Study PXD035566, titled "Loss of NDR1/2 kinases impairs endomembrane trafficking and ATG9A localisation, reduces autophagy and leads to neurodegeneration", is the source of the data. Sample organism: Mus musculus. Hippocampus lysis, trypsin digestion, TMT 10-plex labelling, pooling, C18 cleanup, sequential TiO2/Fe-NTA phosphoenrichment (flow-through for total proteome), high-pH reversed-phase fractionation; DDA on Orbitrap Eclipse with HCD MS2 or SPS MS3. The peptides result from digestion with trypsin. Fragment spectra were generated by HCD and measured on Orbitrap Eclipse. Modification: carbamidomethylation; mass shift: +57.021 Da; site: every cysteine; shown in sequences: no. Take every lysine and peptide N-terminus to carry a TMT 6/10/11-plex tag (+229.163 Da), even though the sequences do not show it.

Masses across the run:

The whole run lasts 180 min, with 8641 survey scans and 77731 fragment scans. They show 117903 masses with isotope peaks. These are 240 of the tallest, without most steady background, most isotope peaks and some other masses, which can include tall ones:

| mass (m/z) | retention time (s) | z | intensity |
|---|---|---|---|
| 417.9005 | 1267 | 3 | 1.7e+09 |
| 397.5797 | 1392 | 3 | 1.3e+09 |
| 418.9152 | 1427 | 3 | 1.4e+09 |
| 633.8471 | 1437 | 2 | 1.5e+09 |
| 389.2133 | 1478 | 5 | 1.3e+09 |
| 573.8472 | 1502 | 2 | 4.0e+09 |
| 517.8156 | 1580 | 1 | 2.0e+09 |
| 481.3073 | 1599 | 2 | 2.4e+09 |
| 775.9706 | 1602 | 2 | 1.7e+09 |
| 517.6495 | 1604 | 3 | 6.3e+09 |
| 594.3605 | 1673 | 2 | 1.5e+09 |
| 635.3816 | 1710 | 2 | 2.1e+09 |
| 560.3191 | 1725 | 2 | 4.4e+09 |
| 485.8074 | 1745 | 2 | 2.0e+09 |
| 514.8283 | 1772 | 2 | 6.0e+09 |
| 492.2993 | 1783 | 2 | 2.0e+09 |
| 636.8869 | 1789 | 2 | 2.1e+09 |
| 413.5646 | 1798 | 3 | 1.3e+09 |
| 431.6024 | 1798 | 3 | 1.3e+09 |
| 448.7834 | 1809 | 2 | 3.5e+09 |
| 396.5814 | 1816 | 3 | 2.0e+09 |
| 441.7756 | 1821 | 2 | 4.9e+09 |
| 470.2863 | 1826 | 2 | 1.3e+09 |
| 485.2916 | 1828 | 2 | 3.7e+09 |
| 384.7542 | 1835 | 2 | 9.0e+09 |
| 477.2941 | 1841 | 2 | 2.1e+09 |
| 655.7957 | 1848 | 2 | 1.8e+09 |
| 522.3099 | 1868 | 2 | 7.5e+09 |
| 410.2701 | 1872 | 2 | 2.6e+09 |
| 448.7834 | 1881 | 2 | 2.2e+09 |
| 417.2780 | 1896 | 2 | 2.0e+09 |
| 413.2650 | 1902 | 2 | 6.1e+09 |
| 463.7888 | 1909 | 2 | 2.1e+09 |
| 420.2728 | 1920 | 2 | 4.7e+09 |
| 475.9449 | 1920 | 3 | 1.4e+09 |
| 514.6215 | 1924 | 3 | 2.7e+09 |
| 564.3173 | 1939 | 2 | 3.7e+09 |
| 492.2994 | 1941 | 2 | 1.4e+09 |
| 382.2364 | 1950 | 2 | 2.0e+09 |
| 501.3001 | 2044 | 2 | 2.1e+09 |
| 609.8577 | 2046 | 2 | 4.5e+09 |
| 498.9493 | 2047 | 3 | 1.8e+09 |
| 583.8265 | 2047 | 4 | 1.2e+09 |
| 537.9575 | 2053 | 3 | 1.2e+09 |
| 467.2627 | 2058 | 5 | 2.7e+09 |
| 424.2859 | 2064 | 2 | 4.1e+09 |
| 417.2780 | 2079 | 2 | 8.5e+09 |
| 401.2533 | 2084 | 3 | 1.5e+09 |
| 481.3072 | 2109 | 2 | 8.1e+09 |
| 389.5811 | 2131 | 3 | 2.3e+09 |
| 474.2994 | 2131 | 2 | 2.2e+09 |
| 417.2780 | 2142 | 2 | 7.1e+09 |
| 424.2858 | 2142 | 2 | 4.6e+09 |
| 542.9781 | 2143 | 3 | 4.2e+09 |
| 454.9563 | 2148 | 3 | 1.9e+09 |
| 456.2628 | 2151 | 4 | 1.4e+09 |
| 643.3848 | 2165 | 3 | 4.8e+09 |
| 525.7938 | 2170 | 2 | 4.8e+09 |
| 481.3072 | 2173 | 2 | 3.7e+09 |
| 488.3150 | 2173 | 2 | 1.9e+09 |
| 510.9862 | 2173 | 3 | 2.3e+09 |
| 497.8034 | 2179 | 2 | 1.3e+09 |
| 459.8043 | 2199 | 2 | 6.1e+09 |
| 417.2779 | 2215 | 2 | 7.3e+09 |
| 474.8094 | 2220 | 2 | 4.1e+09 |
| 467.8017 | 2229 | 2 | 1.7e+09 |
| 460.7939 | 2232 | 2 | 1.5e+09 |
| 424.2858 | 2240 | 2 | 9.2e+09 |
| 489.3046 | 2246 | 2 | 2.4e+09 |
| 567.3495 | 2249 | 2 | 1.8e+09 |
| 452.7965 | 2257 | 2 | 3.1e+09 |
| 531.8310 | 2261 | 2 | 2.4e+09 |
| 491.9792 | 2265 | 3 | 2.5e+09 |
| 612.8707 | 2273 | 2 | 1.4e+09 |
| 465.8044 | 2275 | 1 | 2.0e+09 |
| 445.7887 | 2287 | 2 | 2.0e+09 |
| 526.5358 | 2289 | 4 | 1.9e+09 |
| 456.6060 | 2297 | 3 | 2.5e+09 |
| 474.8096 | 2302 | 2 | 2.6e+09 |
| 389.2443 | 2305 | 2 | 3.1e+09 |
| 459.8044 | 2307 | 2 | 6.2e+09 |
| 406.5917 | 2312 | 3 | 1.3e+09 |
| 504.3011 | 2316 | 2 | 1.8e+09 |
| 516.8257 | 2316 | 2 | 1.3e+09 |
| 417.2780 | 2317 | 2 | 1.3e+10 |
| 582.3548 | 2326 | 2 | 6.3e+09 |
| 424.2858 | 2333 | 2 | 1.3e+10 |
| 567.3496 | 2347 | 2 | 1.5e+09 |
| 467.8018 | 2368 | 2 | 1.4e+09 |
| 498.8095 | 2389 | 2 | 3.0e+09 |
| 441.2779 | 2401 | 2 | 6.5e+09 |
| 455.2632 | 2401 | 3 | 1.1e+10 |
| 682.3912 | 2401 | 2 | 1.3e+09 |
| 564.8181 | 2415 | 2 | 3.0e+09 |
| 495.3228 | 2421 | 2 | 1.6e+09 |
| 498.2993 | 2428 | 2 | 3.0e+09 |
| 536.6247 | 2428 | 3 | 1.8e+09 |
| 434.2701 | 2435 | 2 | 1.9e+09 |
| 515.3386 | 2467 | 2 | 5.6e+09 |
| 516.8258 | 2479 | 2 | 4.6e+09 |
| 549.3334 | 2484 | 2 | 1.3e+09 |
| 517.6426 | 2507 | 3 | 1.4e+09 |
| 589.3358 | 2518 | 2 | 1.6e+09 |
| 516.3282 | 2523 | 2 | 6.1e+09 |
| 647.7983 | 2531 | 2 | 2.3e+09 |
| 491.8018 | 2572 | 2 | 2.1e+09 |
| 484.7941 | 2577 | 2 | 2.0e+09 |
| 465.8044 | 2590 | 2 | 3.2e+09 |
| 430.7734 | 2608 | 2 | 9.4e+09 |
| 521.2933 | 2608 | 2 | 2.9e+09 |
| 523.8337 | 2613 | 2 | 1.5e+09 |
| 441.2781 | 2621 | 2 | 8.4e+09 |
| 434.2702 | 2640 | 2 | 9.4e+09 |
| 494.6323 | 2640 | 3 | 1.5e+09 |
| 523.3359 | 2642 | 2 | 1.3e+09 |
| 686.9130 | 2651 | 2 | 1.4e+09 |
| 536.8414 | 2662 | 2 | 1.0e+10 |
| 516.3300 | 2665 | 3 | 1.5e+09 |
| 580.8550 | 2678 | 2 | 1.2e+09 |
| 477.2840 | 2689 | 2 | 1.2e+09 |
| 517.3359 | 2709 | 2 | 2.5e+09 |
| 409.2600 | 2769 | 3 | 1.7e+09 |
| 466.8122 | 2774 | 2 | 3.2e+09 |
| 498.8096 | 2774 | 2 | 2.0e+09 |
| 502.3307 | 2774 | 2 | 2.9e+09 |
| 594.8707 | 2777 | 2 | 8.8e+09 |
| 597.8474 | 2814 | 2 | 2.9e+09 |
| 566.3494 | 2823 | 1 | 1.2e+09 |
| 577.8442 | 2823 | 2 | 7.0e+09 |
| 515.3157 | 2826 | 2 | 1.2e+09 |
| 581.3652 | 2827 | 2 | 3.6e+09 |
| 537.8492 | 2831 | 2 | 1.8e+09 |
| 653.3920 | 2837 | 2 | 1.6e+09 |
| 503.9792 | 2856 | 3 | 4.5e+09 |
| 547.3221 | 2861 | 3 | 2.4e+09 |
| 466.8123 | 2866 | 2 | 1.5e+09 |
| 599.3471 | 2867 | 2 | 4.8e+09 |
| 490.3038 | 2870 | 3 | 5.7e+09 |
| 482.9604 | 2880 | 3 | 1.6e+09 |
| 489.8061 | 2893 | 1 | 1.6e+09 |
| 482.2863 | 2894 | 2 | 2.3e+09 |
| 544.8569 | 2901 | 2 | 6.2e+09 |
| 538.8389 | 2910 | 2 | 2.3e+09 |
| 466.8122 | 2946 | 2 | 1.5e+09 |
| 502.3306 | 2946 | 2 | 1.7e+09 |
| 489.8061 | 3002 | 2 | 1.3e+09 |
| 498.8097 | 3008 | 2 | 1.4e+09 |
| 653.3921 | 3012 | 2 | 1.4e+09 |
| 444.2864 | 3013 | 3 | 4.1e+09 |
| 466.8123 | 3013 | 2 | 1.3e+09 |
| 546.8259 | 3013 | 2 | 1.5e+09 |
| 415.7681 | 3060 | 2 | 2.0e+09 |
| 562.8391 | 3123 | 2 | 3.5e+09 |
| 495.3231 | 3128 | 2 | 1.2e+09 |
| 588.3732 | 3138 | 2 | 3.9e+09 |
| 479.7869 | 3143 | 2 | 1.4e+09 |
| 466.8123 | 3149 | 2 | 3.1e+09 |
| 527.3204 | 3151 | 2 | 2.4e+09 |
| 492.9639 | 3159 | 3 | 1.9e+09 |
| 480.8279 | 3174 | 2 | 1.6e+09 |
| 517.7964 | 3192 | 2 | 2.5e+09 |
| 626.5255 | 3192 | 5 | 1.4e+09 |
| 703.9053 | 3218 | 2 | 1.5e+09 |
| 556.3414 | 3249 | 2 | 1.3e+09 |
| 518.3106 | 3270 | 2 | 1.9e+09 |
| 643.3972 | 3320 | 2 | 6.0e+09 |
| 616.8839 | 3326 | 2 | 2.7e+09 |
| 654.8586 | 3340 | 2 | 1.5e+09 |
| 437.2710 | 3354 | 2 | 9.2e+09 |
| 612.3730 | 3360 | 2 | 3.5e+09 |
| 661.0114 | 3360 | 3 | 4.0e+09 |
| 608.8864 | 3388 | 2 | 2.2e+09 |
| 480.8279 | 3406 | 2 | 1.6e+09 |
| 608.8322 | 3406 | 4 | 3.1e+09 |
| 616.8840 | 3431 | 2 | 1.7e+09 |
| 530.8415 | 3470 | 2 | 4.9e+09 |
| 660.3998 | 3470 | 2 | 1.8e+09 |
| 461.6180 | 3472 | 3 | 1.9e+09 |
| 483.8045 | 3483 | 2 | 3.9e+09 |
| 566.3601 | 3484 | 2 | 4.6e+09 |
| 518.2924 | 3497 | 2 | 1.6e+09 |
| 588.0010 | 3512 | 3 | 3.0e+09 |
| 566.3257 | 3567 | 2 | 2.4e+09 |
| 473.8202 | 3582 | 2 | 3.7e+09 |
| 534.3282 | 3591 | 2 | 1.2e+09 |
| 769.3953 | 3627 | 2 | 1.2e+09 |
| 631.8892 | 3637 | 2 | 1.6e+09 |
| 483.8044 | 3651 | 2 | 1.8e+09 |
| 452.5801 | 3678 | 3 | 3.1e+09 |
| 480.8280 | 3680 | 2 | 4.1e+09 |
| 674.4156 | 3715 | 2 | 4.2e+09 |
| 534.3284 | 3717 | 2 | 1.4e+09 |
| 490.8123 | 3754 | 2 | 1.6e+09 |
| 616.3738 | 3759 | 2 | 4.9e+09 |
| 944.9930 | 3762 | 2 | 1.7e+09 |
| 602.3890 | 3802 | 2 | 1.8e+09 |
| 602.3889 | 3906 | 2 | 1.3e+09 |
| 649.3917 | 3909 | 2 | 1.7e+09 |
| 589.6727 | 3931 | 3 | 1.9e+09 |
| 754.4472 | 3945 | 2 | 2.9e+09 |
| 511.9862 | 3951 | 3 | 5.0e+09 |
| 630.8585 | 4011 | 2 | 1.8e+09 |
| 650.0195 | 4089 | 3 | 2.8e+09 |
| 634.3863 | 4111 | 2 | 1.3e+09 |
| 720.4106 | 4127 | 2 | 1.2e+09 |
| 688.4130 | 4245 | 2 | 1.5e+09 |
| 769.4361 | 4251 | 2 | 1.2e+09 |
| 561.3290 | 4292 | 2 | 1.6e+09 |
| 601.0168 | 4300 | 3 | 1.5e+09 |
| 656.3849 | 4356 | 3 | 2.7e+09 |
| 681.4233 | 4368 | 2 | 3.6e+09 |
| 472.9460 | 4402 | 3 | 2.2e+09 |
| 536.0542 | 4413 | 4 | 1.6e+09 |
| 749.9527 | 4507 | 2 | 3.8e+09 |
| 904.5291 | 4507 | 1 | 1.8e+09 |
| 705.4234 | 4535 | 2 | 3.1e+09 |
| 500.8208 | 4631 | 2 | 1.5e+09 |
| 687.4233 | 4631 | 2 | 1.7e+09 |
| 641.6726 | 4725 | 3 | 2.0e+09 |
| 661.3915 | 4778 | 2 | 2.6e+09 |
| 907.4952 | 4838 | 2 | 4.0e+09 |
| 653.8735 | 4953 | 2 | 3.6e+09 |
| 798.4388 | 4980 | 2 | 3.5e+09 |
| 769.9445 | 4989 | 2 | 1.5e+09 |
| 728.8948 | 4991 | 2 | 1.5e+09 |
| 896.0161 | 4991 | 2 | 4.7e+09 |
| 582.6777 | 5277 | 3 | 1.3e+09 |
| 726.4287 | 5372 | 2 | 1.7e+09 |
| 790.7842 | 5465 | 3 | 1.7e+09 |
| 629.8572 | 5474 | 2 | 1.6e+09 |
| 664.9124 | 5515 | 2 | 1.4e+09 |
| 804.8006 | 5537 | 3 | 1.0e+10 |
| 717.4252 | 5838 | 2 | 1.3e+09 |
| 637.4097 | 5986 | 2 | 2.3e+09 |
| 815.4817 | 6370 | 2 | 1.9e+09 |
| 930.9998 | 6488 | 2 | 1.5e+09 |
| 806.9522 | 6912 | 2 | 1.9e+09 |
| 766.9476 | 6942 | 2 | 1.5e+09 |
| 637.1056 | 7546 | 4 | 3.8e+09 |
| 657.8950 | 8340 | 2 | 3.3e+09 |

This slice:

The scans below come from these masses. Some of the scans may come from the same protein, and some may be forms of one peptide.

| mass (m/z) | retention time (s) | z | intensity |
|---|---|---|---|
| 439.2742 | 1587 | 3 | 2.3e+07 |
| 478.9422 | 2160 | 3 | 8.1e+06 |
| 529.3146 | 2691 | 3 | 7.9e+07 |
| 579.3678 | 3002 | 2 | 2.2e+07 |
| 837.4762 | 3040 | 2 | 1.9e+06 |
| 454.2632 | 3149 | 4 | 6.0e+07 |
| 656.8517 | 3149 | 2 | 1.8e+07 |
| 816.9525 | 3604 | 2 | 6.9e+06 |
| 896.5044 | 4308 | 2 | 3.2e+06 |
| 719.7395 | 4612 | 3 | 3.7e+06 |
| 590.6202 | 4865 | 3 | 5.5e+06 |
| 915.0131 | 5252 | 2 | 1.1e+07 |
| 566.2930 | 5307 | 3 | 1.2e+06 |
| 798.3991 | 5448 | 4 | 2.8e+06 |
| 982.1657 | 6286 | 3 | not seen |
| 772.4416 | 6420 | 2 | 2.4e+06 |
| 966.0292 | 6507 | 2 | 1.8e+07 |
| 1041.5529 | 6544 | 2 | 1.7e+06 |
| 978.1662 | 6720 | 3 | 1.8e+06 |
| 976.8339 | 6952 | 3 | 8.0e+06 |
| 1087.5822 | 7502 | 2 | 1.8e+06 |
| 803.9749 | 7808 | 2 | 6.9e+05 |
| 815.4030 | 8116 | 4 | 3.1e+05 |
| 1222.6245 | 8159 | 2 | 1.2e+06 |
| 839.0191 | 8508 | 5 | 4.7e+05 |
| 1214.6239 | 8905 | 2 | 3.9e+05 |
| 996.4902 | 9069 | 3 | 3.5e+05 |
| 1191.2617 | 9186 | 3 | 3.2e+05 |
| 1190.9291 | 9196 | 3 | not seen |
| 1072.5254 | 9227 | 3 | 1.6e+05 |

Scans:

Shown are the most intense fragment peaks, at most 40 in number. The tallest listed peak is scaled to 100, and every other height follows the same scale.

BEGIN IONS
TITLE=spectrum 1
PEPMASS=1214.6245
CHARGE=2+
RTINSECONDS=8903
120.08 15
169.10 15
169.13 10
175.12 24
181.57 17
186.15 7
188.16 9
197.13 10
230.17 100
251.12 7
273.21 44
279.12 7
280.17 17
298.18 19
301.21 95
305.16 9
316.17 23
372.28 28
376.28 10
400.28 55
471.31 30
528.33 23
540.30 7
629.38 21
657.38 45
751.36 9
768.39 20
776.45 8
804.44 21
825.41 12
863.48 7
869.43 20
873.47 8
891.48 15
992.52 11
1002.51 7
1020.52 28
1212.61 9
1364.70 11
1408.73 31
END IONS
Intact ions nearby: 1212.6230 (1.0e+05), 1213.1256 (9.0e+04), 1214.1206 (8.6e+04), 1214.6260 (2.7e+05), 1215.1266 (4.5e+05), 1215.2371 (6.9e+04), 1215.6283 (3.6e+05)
Best hit: AVAGEFSEPVTLETPAFMFR
Reliability: 0.99
Identified fragments: {"120.08": "immonium F", "169.10": "int(PA)", "169.13": "int(PV-CO)", "175.12": "y1", "197.13": "int(PV)", "230.17": "intact tag", "251.12": "int(FM-CO)", "273.21": "a1", "279.12": "int(FM)", "280.17": "int(PVT-H2O)", "298.18": "int(PVT)", "301.21": "b1", "305.16": "y2-NH3", "316.17": "int(PAF)", "372.28": "a2", "400.28": "b2", "471.31": "b3", "528.33": "b4", "540.30": "int(PVTLE)", "629.38": "a5", "657.38": "b5", "751.36": "y6-NH3", "768.39": "y6", "776.45": "a6", "804.44": "b6", "863.48": "a7", "869.43": "y7", "873.47": "b7-H2O", "891.48": "b7", "992.52": "a8", "1002.51": "b8-H2O", "1020.52": "b8", "1212.61": "y10", "1408.73": "y12"}

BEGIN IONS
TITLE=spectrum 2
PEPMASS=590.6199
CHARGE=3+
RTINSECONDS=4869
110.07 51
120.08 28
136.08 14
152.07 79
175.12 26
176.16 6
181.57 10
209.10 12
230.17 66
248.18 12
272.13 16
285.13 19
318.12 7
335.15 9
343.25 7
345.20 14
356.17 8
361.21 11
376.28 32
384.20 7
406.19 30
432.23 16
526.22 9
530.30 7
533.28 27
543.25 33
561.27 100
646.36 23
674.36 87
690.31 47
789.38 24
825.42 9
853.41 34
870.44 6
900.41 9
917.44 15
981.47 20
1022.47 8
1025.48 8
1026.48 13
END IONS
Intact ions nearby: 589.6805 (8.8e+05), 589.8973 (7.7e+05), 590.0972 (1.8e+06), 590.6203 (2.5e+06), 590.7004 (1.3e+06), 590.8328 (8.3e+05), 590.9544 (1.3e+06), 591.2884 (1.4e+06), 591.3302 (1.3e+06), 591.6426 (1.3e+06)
Best hit: no peptide assigned

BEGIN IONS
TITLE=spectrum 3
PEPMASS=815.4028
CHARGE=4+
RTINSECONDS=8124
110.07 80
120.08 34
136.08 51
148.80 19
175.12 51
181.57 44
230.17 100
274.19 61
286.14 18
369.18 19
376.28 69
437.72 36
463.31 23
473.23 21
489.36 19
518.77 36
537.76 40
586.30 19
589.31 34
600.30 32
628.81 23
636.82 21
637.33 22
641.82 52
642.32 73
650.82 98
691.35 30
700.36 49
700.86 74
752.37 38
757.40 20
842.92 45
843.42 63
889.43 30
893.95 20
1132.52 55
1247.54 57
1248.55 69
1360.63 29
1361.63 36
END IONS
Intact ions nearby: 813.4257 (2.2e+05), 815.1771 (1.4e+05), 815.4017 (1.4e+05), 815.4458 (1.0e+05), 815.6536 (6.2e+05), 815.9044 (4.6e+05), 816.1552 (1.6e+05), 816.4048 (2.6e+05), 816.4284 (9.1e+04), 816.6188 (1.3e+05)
Best hit: DRFTAESYTVLGDTLIDGGEHYWEVR
Reliability: 0.99
Identified fragments: {"110.07": "immonium H", "120.08": "immonium F", "136.08": "immonium Y", "175.12": "y1", "230.17": "intact tag", "274.19": "y2", "286.14": "int(LGD)", "518.77": "b7++", "589.31": "y4", "600.30": "b8++", "641.82": "b9-H2O++", "642.32": "b9-H2O++ isotope", "650.82": "b9++", "691.35": "b10-H2O++", "700.36": "b10++", "700.86": "b10++ isotope", "752.37": "y5", "842.92": "b13++", "843.42": "b13++ isotope", "889.43": "y6", "1132.52": "y9", "1247.54": "y10", "1248.55": "y10 isotope", "1360.63": "y11", "1361.63": "y11 isotope"}

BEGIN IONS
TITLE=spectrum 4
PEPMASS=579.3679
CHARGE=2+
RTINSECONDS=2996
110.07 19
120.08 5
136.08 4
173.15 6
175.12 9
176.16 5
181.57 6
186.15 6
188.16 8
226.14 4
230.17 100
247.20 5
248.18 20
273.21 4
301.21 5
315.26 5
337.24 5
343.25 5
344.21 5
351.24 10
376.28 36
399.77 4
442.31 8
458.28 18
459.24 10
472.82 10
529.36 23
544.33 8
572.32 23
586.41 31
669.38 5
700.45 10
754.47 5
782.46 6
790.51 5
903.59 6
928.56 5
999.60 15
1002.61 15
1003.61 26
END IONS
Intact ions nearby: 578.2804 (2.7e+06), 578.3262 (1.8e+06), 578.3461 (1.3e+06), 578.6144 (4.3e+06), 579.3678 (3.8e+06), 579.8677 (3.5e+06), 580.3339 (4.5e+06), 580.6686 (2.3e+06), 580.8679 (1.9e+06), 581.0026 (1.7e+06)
Best hit: no peptide assigned

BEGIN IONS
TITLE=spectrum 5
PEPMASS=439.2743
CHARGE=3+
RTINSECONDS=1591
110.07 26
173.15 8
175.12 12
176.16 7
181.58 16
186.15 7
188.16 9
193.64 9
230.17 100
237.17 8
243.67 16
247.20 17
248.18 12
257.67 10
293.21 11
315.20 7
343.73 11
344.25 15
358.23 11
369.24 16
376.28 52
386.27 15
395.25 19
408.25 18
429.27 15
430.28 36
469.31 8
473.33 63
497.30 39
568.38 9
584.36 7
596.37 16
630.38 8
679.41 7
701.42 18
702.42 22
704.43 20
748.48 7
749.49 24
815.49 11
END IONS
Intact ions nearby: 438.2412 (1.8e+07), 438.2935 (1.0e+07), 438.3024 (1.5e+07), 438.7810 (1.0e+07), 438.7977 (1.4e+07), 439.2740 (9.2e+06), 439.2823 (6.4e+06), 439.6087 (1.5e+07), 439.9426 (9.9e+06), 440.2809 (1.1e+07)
Best hit: RQVTEPK
Reliability: 0.98
Identified fragments: {"193.64": "b1++", "230.17": "intact tag", "237.17": "y2++", "257.67": "b2++", "376.28": "y1", "386.27": "b1", "473.33": "y2", "497.30": "b2-NH3", "584.36": "y3-H2O", "596.37": "b3-NH3"}

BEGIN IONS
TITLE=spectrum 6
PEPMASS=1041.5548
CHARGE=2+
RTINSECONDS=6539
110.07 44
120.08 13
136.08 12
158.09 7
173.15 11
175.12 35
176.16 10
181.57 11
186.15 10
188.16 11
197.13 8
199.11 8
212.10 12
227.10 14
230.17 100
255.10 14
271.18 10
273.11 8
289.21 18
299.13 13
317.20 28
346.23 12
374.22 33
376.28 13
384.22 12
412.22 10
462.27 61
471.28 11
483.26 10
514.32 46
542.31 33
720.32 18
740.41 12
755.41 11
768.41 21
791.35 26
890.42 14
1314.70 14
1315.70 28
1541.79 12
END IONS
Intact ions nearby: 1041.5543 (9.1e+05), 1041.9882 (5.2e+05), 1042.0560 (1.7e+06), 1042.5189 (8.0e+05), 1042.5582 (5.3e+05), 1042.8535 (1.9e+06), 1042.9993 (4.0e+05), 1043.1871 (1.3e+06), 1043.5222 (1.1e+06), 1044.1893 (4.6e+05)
Best hit: SGPAPEPSGGLAAALDSSLR
Reliability: 0.90
Identified fragments: {"158.09": "y1-NH3", "175.12": "y1", "230.17": "intact tag", "271.18": "y2-NH3", "289.21": "a1", "299.13": "int(PSGG)", "317.20": "b1", "346.23": "a2", "374.22": "b2", "412.22": "int(PSGGL)", "462.27": "y4", "471.28": "b3", "483.26": "int(PSGGLA)", "514.32": "a4", "542.31": "b4", "740.41": "a6", "768.41": "b6", "1314.70": "y14"}

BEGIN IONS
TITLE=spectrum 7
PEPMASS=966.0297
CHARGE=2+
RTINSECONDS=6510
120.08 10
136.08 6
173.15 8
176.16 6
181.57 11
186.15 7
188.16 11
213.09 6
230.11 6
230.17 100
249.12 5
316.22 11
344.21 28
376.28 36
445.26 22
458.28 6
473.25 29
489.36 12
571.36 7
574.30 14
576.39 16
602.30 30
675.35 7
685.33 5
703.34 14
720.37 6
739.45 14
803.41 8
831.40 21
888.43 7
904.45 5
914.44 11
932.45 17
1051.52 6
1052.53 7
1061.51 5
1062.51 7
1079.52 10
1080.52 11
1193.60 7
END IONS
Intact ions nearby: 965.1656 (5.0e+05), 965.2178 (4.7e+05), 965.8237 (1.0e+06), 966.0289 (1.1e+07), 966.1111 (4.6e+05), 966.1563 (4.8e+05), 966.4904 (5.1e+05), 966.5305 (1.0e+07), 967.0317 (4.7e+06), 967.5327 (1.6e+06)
Best hit: NEETQTFIYSLK
Reliability: 0.99
Identified fragments: {"120.08": "immonium F", "136.08": "immonium Y", "230.11": "int(TQ)", "230.17": "intact tag", "249.12": "int(TF)", "316.22": "a1", "344.21": "b1", "376.28": "y1", "445.26": "a2", "473.25": "b2", "489.36": "y2", "574.30": "a3", "576.39": "y3", "602.30": "b3", "675.35": "a4", "685.33": "b4-H2O", "703.34": "b4", "739.45": "y4", "803.41": "a5", "831.40": "b5", "904.45": "a6", "914.44": "b6-H2O", "932.45": "b6", "1051.52": "a7", "1052.53": "a7 isotope", "1061.51": "b7-H2O", "1062.51": "b7-H2O isotope", "1079.52": "b7", "1080.52": "b7 isotope"}

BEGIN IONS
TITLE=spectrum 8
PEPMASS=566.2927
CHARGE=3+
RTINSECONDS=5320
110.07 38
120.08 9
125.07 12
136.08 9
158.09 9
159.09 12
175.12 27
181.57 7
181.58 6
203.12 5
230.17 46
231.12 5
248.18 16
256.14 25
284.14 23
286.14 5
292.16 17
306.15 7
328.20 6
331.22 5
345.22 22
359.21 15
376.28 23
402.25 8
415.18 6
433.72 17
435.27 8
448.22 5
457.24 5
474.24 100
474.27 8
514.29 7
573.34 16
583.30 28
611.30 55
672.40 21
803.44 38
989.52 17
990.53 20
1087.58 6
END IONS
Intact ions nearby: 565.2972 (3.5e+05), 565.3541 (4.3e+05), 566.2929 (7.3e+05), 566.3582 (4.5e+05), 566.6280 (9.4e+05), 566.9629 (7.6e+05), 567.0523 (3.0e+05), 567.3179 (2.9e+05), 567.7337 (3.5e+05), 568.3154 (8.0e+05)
Best hit: EDHPWMVVEGIR
Reliability: 0.99
Identified fragments: {"110.07": "immonium H", "158.09": "y1-NH3", "159.09": "immonium W", "175.12": "y1", "203.12": "int(MV-CO)", "230.17": "intact tag", "231.12": "int(MV)", "256.14": "int(PW-CO)", "284.14": "int(PW)", "286.14": "int(VEG)", "306.15": "b3++", "328.20": "y3-NH3", "331.22": "a1", "345.22": "y3", "359.21": "b1", "415.18": "int(PWM)", "457.24": "y4-NH3", "474.24": "b2", "474.27": "y4", "573.34": "y5", "583.30": "a3", "611.30": "b3", "672.40": "y6", "803.44": "y7", "989.52": "y8", "990.53": "y8 isotope"}

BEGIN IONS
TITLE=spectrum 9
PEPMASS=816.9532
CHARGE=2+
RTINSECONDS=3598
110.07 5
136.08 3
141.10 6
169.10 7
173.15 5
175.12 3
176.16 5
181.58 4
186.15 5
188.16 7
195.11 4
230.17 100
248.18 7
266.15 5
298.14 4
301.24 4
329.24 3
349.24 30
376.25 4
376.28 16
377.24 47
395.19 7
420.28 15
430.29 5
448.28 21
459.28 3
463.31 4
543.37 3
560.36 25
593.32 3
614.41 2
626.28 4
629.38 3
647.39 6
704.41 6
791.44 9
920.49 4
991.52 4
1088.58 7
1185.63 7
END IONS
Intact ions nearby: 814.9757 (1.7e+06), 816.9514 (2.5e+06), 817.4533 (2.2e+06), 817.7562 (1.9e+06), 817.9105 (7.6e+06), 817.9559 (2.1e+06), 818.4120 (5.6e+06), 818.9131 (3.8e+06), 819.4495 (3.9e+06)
Best hit: FAPPAESGSPSK
Reliability: 0.99
Identified fragments: {"141.10": "int(AP-CO)", "169.10": "int(AP)", "195.11": "int(PP)", "230.17": "intact tag", "266.15": "int(APP)", "298.14": "int(PAE)", "349.24": "a1", "376.28": "y1", "377.24": "b1", "395.19": "int(PPAE)", "420.28": "a2", "448.28": "b2", "463.31": "y2", "560.36": "y3", "593.32": "y10++", "629.38": "y4-H2O", "647.39": "y4", "704.41": "y5", "791.44": "y6", "920.49": "y7", "991.52": "y8", "1088.58": "y9", "1185.63": "y10"}

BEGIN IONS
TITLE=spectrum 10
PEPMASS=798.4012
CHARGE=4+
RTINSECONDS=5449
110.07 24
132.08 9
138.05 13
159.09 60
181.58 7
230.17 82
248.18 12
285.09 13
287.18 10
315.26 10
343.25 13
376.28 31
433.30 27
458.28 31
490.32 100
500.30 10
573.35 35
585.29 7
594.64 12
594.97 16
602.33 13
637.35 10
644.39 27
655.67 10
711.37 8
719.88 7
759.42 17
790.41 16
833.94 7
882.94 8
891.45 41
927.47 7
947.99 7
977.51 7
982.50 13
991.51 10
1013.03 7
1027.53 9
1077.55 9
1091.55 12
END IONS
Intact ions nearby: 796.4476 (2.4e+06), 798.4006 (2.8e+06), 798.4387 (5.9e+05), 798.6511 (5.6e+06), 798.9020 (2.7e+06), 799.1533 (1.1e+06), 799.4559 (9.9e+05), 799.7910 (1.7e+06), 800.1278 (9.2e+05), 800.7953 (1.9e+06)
Best hit: LDGSTSHQNLRVEDLSAEWDAM(+15.99)GGK
Reliability: 0.99
Identified fragments: {"110.07": "immonium H", "159.09": "immonium W", "230.17": "intact tag", "315.26": "a1", "343.25": "b1", "376.28": "y1", "433.30": "y2", "458.28": "b2", "490.32": "y3", "573.35": "y4-CH4SO", "585.29": "b9++", "594.64": "b14+++", "594.97": "b14+++ isotope", "602.33": "b4", "637.35": "y4", "644.39": "y5-CH4SO", "711.37": "b11-NH3++", "719.88": "b11++", "759.42": "y6-CH4SO", "790.41": "b6", "833.94": "b13++", "882.94": "b14-NH3++", "891.45": "b14++", "927.47": "b7", "947.99": "b15++", "982.50": "b16-H2O++", "991.51": "b16++", "1091.55": "b18++"}

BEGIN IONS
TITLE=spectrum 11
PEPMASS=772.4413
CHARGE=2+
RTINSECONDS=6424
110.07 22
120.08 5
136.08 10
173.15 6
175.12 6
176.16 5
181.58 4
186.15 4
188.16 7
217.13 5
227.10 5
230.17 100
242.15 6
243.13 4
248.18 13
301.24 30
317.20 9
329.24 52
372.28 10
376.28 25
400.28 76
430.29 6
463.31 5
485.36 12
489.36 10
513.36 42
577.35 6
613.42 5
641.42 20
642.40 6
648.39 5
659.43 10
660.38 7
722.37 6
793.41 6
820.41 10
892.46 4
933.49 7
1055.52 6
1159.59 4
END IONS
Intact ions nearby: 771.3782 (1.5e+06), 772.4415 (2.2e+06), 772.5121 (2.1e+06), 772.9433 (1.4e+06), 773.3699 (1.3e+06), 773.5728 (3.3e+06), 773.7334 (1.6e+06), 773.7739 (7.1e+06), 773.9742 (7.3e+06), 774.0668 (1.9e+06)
Best hit: YGLVDDLYK
Reliability: 0.65
Next best: YGLVDDYLK, 0.05
The peaks leave doubt about the order of one residue pair.
Identified fragments under the best match: {"136.08": "immonium Y", "230.17": "intact tag", "376.28": "y1", "892.46": "b6"}

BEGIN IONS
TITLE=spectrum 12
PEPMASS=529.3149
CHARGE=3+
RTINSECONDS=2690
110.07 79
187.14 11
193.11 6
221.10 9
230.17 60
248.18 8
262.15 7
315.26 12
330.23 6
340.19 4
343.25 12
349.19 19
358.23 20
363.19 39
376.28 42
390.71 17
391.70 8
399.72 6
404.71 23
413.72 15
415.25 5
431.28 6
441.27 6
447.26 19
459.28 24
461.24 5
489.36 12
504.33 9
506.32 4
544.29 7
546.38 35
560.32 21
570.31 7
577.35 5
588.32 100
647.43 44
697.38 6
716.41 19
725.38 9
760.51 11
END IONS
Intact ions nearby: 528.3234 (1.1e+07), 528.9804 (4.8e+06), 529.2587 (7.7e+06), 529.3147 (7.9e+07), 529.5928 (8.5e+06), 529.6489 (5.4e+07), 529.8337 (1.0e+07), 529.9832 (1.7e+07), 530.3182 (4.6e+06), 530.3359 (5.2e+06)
Best hit: QTEHTLTGLK
Reliability: 0.99
Identified fragments: {"110.07": "immonium H", "230.17": "intact tag", "330.23": "a1", "358.23": "b1", "363.19": "b4++", "376.28": "y1", "404.71": "b5-H2O++", "413.72": "b5++", "431.28": "y6++", "441.27": "b2-H2O", "459.28": "b2", "489.36": "y2", "546.38": "y3", "560.32": "a3", "570.31": "b3-H2O", "588.32": "b3", "647.43": "y4", "697.38": "a4", "725.38": "b4", "760.51": "y5"}

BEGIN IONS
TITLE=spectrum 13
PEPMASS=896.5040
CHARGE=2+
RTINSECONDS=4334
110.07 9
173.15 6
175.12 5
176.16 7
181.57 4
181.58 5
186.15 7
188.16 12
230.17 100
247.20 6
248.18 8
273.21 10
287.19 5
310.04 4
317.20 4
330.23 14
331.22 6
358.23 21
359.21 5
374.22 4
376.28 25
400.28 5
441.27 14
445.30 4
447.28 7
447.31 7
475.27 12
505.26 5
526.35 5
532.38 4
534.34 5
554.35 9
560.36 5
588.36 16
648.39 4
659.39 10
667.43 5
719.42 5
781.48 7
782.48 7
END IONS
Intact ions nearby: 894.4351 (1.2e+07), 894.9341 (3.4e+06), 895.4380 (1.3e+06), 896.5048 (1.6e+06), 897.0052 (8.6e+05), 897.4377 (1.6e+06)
Best hit: QM(+15.99)LLNVEANSAK
Reliability: 0.99
Identified fragments: {"230.17": "intact tag", "330.23": "a1", "358.23": "b1", "376.28": "y1", "441.27": "b2-CH4SO", "447.31": "y2", "505.26": "b2", "534.34": "y3", "554.35": "b3-CH4SO", "648.39": "y4", "667.43": "b4-CH4SO", "719.42": "y5", "781.48": "b5-CH4SO"}

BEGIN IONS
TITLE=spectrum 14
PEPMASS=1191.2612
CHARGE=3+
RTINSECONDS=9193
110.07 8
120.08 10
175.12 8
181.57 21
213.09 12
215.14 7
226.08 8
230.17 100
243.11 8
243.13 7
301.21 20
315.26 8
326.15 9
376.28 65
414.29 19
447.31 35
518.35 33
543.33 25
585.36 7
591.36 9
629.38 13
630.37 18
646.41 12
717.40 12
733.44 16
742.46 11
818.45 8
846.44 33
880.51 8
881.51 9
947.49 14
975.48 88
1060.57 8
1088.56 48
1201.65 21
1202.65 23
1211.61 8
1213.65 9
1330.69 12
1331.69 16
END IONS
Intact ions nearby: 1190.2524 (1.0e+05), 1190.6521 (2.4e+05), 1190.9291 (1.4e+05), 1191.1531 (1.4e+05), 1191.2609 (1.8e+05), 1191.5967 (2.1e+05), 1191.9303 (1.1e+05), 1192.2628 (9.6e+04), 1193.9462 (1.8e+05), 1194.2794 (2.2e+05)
Best hit: ALESSEELLETANQTLQASDSEDFSQAAK picked at isotope +1
Reliability: 0.98
Identified fragments: {"120.08": "immonium F", "215.14": "int(TL)", "230.17": "intact tag", "243.11": "int(NQ)", "243.13": "int(LE)", "301.21": "b1", "376.28": "y1", "414.29": "b2", "447.31": "y2", "518.35": "y3", "543.33": "b3", "629.38": "y4-NH3", "630.37": "b4", "646.41": "y4", "717.40": "b5", "733.44": "y5", "818.45": "a6", "846.44": "b6", "880.51": "y6", "881.51": "y6 isotope", "947.49": "a7", "975.48": "b7", "1060.57": "a8", "1088.56": "b8", "1201.65": "b9", "1202.65": "b9 isotope", "1211.61": "y9", "1330.69": "b10", "1331.69": "b10 isotope"}

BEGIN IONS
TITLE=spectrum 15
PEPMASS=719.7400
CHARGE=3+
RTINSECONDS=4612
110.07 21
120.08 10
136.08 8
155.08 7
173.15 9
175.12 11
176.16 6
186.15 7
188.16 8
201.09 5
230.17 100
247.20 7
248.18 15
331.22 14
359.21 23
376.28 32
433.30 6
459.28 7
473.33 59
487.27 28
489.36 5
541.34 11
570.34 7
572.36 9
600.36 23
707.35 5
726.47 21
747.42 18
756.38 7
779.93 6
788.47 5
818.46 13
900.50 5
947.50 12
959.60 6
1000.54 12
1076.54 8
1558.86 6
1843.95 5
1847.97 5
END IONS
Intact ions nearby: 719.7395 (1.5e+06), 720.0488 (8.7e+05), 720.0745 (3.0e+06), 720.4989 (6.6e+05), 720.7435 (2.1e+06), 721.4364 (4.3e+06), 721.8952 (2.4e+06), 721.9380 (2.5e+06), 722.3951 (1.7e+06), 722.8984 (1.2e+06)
Best hit: EQLFAEEAGARPGVPK
Reliability: 0.99
Identified fragments: {"120.08": "immonium F", "155.08": "int(PG)", "201.09": "int(AE)", "230.17": "intact tag", "331.22": "a1", "359.21": "b1", "376.28": "y1", "459.28": "a2", "473.33": "y2", "487.27": "b2", "541.34": "y9++", "572.36": "a3", "600.36": "b3", "726.47": "y5", "747.42": "b4", "818.46": "b5", "947.50": "b6", "1076.54": "b7"}

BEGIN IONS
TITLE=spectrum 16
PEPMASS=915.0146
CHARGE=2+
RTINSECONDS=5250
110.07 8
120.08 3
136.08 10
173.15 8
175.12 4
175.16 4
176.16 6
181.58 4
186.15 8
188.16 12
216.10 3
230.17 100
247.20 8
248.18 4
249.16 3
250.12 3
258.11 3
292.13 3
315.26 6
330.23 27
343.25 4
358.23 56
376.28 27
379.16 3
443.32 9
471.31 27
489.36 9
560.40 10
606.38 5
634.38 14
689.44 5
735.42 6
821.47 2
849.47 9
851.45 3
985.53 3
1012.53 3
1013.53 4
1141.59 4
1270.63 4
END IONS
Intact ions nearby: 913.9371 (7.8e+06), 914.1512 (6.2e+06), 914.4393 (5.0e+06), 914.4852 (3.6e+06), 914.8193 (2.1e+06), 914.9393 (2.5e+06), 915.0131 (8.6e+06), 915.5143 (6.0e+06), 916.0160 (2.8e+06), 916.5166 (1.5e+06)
Best hit: QLYTNYQEALK
Reliability: 0.99
Identified fragments: {"136.08": "immonium Y", "216.10": "int(TN)", "230.17": "intact tag", "258.11": "int(QE)", "292.13": "int(YQ)", "330.23": "a1", "358.23": "b1", "376.28": "y1", "379.16": "int(YTN)", "443.32": "a2", "471.31": "b2", "489.36": "y2", "560.40": "y3", "606.38": "a3", "634.38": "b3", "689.44": "y4", "735.42": "b4", "821.47": "a5", "849.47": "b5", "1012.53": "b6", "1013.53": "b6 isotope"}

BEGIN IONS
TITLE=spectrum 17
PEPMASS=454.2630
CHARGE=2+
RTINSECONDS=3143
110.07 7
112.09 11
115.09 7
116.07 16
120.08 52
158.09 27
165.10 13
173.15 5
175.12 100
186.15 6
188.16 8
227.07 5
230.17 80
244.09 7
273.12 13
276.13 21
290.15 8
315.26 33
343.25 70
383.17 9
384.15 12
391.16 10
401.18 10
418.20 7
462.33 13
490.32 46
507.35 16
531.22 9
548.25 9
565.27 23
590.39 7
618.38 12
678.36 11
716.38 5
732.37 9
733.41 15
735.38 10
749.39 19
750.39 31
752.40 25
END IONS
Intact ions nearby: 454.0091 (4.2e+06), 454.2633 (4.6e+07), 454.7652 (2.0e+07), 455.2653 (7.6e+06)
Best hit: unknown

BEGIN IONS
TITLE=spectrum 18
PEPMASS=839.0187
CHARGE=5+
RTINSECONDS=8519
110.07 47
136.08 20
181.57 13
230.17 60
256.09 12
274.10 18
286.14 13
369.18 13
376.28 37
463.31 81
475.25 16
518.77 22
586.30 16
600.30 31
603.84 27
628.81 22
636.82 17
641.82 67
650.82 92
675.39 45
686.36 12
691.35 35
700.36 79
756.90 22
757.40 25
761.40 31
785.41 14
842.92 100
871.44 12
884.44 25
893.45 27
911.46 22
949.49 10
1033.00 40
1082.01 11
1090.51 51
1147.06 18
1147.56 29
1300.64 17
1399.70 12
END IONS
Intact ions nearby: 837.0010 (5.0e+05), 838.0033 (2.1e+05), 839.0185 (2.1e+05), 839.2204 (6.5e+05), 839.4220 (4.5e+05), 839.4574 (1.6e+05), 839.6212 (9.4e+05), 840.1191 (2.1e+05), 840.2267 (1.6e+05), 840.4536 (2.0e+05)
Compared with scan 3, the neutral mass is about 932.48 Da heavier. Recurring here: scan 3's b7++, b8++, b9++, b10++ and b13++.
Best hit: DRFTAESYTVLGDTLIDGGEHYWEVRFEPDSK
Reliability: 0.99
Identified fragments: {"110.07": "immonium H", "136.08": "immonium Y", "230.17": "intact tag", "256.09": "int(GDT-H2O)", "274.10": "int(GDT)", "286.14": "int(LGD)", "376.28": "y1", "463.31": "y2", "475.25": "b6++", "518.77": "b7++", "600.30": "b8++", "603.84": "y8++", "641.82": "b9-H2O++", "650.82": "b9++", "675.39": "y4", "691.35": "b10-H2O++", "700.36": "b10++", "756.90": "b11++", "757.40": "b11++ isotope", "761.40": "y10++", "785.41": "b12++", "842.92": "b13++", "884.44": "b14-H2O++", "893.45": "b14++", "911.46": "y12++", "949.49": "b6", "1033.00": "y15++", "1082.01": "y16-NH3++", "1090.51": "y16++", "1147.06": "y17++", "1147.56": "y17++ isotope", "1300.64": "b9", "1399.70": "b10"}

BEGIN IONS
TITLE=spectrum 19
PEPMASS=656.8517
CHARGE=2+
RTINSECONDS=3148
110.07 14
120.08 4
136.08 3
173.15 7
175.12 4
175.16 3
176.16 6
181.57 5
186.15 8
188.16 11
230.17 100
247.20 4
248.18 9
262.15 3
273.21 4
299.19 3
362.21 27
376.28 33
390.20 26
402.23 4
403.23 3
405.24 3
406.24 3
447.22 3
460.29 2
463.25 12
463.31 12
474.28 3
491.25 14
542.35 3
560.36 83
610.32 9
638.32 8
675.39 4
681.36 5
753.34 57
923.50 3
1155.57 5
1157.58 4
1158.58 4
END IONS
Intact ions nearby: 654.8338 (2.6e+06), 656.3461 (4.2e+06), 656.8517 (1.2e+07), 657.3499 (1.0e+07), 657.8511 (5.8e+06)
Best hit: CTFDPSK
Reliability: 0.99
Identified fragments: {"120.08": "immonium F", "230.17": "intact tag", "362.21": "a1", "376.28": "y1", "390.20": "b1", "463.25": "a2", "463.31": "y2", "491.25": "b2", "542.35": "y3-H2O", "560.36": "y3", "610.32": "a3", "638.32": "b3", "675.39": "y4", "753.34": "b4", "923.50": "y6"}

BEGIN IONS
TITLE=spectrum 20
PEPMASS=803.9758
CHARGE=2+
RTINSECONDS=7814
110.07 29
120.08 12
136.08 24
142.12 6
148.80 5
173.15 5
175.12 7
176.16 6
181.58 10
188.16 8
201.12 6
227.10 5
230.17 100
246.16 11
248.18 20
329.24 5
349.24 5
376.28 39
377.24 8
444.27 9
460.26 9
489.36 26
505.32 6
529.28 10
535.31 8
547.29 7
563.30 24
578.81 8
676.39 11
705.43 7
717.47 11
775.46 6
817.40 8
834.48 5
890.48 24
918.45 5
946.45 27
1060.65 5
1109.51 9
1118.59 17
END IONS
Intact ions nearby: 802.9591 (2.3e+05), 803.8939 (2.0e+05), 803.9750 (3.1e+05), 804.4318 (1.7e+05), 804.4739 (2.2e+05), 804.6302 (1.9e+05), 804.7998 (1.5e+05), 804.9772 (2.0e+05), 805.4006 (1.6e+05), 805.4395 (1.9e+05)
Best hit: FGEIVDIDIK
Reliability: 0.99
Identified fragments: {"120.08": "immonium F", "230.17": "intact tag", "349.24": "a1", "376.28": "y1", "377.24": "b1", "489.36": "y2", "535.31": "a3", "563.30": "b3", "676.39": "b4", "717.47": "y4", "775.46": "b5", "890.48": "b6", "1118.59": "b8"}

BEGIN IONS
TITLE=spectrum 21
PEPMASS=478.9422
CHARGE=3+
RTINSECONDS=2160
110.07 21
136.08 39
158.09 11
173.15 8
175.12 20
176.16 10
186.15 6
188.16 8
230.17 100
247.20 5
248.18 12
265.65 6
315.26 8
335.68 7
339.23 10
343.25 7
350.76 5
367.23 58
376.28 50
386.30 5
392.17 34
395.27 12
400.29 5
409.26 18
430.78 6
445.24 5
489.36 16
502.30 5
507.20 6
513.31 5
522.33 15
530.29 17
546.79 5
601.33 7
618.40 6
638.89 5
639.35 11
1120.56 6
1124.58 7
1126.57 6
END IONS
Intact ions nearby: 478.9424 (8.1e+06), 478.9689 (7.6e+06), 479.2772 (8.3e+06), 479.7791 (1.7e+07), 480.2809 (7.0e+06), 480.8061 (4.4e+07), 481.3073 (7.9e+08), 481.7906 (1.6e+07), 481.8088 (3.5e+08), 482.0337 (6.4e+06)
Best hit: IKVEDCGR
Reliability: 0.99
Identified fragments: {"158.09": "y1-NH3", "175.12": "y1", "230.17": "intact tag", "315.26": "a1", "343.25": "b1", "350.76": "b2++", "392.17": "y3", "400.29": "b3++", "507.20": "y4", "522.33": "b5++", "546.79": "y7++"}

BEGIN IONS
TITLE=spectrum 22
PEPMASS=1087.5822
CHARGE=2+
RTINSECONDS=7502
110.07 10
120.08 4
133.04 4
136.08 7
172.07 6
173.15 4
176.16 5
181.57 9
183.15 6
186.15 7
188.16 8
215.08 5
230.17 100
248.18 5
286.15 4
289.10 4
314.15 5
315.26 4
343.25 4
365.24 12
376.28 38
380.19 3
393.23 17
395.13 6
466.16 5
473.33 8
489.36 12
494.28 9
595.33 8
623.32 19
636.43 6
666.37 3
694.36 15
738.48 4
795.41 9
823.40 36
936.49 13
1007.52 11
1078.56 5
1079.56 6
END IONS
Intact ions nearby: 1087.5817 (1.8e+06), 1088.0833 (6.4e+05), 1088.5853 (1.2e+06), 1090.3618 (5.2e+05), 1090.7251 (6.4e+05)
Best hit: YTEAEIAAACQTFLK
Reliability: 0.99
Identified fragments: {"120.08": "immonium F", "133.04": "immonium C(cam)", "136.08": "immonium Y", "230.17": "intact tag", "289.10": "int(CQ)", "365.24": "a1", "376.28": "y1", "393.23": "b1", "489.36": "y2", "494.28": "b2", "595.33": "a3", "623.32": "b3", "636.43": "y3", "666.37": "a4", "694.36": "b4", "795.41": "a5", "823.40": "b5", "936.49": "b6", "1007.52": "b7", "1078.56": "b8", "1079.56": "b8 isotope"}

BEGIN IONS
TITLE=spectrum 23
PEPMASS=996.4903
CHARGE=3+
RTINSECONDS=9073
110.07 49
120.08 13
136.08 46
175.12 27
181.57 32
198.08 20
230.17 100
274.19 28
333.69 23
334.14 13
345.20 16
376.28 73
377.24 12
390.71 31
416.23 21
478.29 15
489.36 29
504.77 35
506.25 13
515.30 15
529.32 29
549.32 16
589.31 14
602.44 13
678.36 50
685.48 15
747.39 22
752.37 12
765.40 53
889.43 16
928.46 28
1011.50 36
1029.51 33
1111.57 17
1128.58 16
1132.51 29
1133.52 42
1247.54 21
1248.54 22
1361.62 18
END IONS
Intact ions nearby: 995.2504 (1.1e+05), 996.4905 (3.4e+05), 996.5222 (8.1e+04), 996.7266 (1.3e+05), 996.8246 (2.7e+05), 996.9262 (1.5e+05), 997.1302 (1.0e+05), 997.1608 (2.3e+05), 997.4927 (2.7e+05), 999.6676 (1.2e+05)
Compared with scan 3, the neutral mass is about 271.13 Da lighter. The peaks in common include scan 3's y1, y2, y4, y5, y6, y9 and y10.
Best hit: FTAESYTVLGDTLIDGGEHYWEVR
Reliability: 0.99
Identified fragments: {"110.07": "immonium H", "120.08": "immonium F", "136.08": "immonium Y", "175.12": "y1", "230.17": "intact tag", "274.19": "y2", "377.24": "b1", "478.29": "b2", "549.32": "b3", "589.31": "y4", "678.36": "b4", "747.39": "b5-H2O", "752.37": "y5", "765.40": "b5", "889.43": "y6", "928.46": "b6", "1011.50": "b7-H2O", "1029.51": "b7", "1128.58": "b8", "1132.51": "y9", "1247.54": "y10", "1248.54": "y10 isotope"}

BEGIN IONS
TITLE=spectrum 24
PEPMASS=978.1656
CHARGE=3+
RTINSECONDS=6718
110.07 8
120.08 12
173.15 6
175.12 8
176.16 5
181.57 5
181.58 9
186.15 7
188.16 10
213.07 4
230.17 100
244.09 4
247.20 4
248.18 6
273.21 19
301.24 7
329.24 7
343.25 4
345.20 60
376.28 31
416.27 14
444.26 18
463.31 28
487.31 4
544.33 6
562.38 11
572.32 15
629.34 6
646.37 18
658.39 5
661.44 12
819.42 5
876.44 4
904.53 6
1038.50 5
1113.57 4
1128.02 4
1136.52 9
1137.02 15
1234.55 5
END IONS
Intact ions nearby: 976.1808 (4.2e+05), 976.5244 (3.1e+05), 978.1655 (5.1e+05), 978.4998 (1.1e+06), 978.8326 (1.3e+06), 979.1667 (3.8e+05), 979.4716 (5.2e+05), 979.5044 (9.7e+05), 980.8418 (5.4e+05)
Best hit: DVQGW(+3.99)GENDRGVSFTFGADVVSK
Reliability: 0.90
Identified fragments: {"120.08": "immonium F", "230.17": "intact tag", "244.09": "int(EN)", "345.20": "b1", "376.28": "y1", "416.27": "a2", "444.26": "b2", "463.31": "y2", "544.33": "a3", "562.38": "y3", "572.32": "b3", "629.34": "b4", "661.44": "y4", "819.42": "b5", "876.44": "b6", "904.53": "y7", "1128.02": "b19-NH3++", "1136.52": "b19++", "1137.02": "b19++ isotope", "1234.55": "b9"}

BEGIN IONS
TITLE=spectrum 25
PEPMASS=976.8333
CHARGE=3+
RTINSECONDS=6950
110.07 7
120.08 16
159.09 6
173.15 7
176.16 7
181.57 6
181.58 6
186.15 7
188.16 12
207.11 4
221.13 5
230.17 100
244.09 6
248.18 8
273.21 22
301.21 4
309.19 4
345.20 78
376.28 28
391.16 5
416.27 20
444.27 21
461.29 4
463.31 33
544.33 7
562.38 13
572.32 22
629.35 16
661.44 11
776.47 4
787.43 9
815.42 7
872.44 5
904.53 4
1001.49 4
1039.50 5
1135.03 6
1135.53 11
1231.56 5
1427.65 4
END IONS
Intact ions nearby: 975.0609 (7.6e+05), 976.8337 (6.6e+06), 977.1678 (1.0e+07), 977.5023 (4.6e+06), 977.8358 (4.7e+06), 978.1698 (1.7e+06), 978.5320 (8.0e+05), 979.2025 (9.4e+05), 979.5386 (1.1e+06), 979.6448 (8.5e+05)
Relative to scan 24, the neutral mass is about 4.00 Da lighter. Recurring here: that scan's b2, b3, b4, y1, y2, y3, y4 and y7. Shifted by that mass: that scan's b5 to 815.42, b6 to 872.44.
Best hit: DVQGWGENDRGVSFTFGADVVSK
Reliability: 0.99
Identified fragments: {"120.08": "immonium F", "159.09": "immonium W", "230.17": "intact tag", "244.09": "int(EN)", "345.20": "b1", "376.28": "y1", "391.16": "int(FGAD)", "416.27": "a2", "444.27": "b2", "463.31": "y2", "544.33": "a3", "562.38": "y3", "572.32": "b3", "629.35": "b4", "661.44": "y4", "776.47": "y5", "787.43": "a5", "815.42": "b5", "872.44": "b6", "904.53": "y7", "1001.49": "b7"}

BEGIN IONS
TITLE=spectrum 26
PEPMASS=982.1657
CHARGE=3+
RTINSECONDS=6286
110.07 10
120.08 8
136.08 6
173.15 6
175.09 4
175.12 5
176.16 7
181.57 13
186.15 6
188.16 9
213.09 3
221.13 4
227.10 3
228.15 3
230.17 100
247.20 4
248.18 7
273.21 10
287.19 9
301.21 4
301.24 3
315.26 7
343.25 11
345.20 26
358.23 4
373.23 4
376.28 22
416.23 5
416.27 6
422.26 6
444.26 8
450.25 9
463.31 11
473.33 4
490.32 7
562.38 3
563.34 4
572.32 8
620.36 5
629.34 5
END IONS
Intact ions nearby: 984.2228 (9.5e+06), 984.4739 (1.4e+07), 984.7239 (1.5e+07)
Best hit: DVQGW(+15.99)GENDRGVSFTFGADVVSK
Reliability: 0.30
Identified fragments: {"120.08": "immonium F", "230.17": "intact tag", "345.20": "b1", "376.28": "y1", "416.27": "a2", "444.26": "b2", "463.31": "y2", "562.38": "y3", "572.32": "b3", "629.34": "b4"}

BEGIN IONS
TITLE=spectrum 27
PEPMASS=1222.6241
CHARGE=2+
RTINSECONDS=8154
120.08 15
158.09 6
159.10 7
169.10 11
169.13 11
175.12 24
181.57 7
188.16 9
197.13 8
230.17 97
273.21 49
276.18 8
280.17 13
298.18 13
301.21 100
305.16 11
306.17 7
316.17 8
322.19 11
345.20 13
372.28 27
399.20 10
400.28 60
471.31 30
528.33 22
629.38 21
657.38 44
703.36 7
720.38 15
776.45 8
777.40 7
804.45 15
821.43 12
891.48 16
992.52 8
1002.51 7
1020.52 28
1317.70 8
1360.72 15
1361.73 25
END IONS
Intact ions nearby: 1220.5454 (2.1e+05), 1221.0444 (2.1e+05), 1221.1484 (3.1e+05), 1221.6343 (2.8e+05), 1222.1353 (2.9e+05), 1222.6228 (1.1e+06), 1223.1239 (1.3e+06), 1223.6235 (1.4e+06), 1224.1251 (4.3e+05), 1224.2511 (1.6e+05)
Against scan 1, this peptide measures about 16.00 Da heavier. Recurring here: scan 1's b2, b3, b4, b5, b6, b7, b8 and y1.
Best hit: AVAGEFSEPVTLETPAFM(+15.99)FR
Reliability: 0.99
Identified fragments: {"120.08": "immonium F", "158.09": "y1-NH3", "169.10": "int(PA)", "169.13": "int(PV-CO)", "175.12": "y1", "197.13": "int(PV)", "230.17": "intact tag", "273.21": "a1", "280.17": "int(PVT-H2O)", "298.18": "int(PVT)", "301.21": "b1", "305.16": "y2-NH3", "316.17": "int(PAF)", "322.19": "y2", "372.28": "a2", "400.28": "b2", "471.31": "b3", "528.33": "b4", "629.38": "a5", "657.38": "b5", "720.38": "y6-CH4SO", "776.45": "a6", "804.45": "b6", "821.43": "y7-CH4SO", "891.48": "b7", "992.52": "a8", "1002.51": "b8-H2O", "1020.52": "b8", "1317.70": "b11", "1360.72": "y12-CH4SO"}

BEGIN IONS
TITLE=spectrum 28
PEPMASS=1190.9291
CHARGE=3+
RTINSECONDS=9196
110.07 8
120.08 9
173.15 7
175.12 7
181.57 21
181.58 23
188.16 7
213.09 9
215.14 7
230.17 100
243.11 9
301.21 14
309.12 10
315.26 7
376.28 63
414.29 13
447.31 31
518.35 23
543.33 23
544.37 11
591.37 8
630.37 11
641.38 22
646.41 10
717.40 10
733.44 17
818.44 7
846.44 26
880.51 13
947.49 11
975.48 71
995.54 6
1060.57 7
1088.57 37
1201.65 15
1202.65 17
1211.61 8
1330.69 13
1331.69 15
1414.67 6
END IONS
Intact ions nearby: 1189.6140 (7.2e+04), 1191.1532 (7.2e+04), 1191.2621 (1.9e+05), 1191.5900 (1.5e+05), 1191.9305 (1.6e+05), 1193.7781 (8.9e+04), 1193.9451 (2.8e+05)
Best hit: ALESSEELLETANQTLQASDSEDFSQAAK
Reliability: 0.99
Identified fragments: {"120.08": "immonium F", "215.14": "int(TL)", "230.17": "intact tag", "243.11": "int(NQ)", "301.21": "b1", "376.28": "y1", "414.29": "b2", "447.31": "y2", "518.35": "y3", "543.33": "b3", "630.37": "b4", "646.41": "y4", "717.40": "b5", "733.44": "y5", "818.44": "a6", "846.44": "b6", "880.51": "y6", "947.49": "a7", "975.48": "b7", "995.54": "y7", "1060.57": "a8", "1088.57": "b8", "1201.65": "b9", "1202.65": "b9 isotope", "1211.61": "y9", "1330.69": "b10", "1331.69": "b10 isotope"}

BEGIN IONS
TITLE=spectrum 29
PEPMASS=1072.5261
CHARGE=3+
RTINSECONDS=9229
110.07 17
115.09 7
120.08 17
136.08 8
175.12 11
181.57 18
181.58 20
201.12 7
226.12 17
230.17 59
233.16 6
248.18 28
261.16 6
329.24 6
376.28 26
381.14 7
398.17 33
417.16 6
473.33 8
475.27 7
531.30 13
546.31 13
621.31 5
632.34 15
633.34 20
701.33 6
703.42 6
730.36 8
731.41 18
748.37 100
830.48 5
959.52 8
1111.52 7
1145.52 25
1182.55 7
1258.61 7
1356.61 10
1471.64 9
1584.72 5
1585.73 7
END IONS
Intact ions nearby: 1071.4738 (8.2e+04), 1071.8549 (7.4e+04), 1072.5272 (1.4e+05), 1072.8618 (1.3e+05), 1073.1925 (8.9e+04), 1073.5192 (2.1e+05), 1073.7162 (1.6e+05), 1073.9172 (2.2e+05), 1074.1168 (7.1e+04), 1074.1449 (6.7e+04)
Best hit: GSTASDPQGDLLFLLDSSASVSHYEFSR
Reliability: 0.90
Identified fragments: {"110.07": "immonium H", "120.08": "immonium F", "136.08": "immonium Y", "175.12": "y1", "226.12": "int(PQ)", "230.17": "intact tag", "233.16": "int(LF-CO)", "261.16": "int(LF)", "398.17": "int(DPQG)", "475.27": "b3", "546.31": "b4", "633.34": "b5", "701.33": "y5", "730.36": "b6-H2O", "748.37": "b6", "1111.52": "y9", "1145.52": "b10", "1182.55": "y10", "1258.61": "b11", "1356.61": "y12", "1471.64": "y13", "1584.72": "y14", "1585.73": "y14 isotope"}

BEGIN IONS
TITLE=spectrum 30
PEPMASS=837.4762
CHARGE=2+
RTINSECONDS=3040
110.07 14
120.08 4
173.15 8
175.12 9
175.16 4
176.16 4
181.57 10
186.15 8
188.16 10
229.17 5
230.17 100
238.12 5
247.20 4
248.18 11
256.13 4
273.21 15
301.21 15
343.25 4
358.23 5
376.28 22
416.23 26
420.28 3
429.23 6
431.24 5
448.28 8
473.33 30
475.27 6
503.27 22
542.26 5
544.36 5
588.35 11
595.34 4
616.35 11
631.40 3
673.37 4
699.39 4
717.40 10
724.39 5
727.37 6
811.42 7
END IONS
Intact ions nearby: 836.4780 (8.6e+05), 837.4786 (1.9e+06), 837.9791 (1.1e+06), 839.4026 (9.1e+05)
Best hit: ADSITPTQSAPK
Reliability: 0.99
Identified fragments: {"230.17": "intact tag", "238.12": "int(SAP-H2O)", "256.13": "int(SAP)", "273.21": "a1", "301.21": "b1", "376.28": "y1", "416.23": "b2", "473.33": "y2", "475.27": "a3", "503.27": "b3", "544.36": "y3", "588.35": "a4", "616.35": "b4", "631.40": "y4", "699.39": "b5-H2O", "717.40": "b5"}

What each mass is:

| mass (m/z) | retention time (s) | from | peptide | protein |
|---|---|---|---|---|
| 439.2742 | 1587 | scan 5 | RQVTEPK | Raph1 |
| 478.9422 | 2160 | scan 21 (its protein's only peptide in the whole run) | IKVEDCGR | Frrs1l (rests on one peptide) |
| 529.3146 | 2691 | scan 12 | QTEHTLTGLK | Fsd1 |
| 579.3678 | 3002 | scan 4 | not assigned | - |
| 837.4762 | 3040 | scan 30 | ADSITPTQSAPK | Spen |
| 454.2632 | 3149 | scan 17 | not assigned | - |
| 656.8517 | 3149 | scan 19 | CTFDPSK | Spen (or a close relative) |
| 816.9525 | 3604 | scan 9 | FAPPAESGSPSK | Raph1 |
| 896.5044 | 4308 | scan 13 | QM(+15.99)LLNVEANSAK | Fsd1 |
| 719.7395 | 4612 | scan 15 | EQLFAEEAGARPGVPK | Vwa1 |
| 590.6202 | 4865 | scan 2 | not assigned | - |
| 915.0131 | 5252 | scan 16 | QLYTNYQEALK | Raph1 |
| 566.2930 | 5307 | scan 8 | EDHPWMVVEGIR | Fsd1 |
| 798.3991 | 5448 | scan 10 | LDGSTSHQNLRVEDLSAEWDAM(+15.99)GGK | Fsd1 |
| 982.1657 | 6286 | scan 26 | DVQGW(+15.99)GENDRGVSFTFGADVVSK (only a guess) | Ppp1cb, if the peptide is right |
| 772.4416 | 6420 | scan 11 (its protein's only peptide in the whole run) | YGLVDDLYK (uncertain) | Atrnl1, if the peptide is right (rests on one peptide) |
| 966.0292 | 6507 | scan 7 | NEETQTFIYSLK | Fsd1 |
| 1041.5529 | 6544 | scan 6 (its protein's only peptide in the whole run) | SGPAPEPSGGLAAALDSSLR | Ttc9b (rests on one peptide) |
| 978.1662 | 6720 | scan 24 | DVQGW(+3.99)GENDRGVSFTFGADVVSK | Ppp1cb |
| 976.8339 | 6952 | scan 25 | DVQGWGENDRGVSFTFGADVVSK | Ppp1cb |
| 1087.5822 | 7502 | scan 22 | YTEAEIAAACQTFLK | Fto |
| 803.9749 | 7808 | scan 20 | FGEIVDIDIK | Spen |
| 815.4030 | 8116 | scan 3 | DRFTAESYTVLGDTLIDGGEHYWEVR | Fsd1 |
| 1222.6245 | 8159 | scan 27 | AVAGEFSEPVTLETPAFM(+15.99)FR | Fsd1 |
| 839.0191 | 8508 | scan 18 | DRFTAESYTVLGDTLIDGGEHYWEVRFEPDSK | Fsd1 |
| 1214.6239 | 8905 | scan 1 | AVAGEFSEPVTLETPAFMFR | Fsd1 |
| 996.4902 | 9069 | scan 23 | FTAESYTVLGDTLIDGGEHYWEVR | Fsd1 |
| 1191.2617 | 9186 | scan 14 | ALESSEELLETANQTLQASDSEDFSQAAK picked at isotope +1 | Fsd1 |
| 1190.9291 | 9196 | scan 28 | ALESSEELLETANQTLQASDSEDFSQAAK | Fsd1 |
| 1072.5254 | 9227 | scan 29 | GSTASDPQGDLLFLLDSSASVSHYEFSR | Vwa1 |

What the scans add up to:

- Scans 1, 3, 7, 8, 10, 12, 13, 14, 18, 23, 27 and 28: 10 peptides of Fibronectin type III and SPRY domain-containing protein 1 (Fsd1, Q7TPM6). These scans cover residues 19-42, 90-118, 215-236, 252-296 and 336-367 of its 496 residues.
- Scans 5, 9 and 16: 3 peptides of Ras association (RalGDS/AF-6) and pleckstrin homology domains 1 (Raph1, F2Z3U3). These scans cover residues 110-116, 509-519 and 1019-1030 of its 1266 residues.
- Scans 15 and 29: 2 peptides of von Willebrand factor A domain-containing protein 1 (Vwa1, Q8R2Z5). These scans cover residues 25-52 and 122-137 of its 415 residues.
- Scans 19, 20 and 30: 3 peptides of Msx2-interacting protein (Spen, Q62504). These scans cover residues 462-471, 2396-2402 and 2833-2844 of its 3644 residues. 1 of the peptides could also come from a close relative.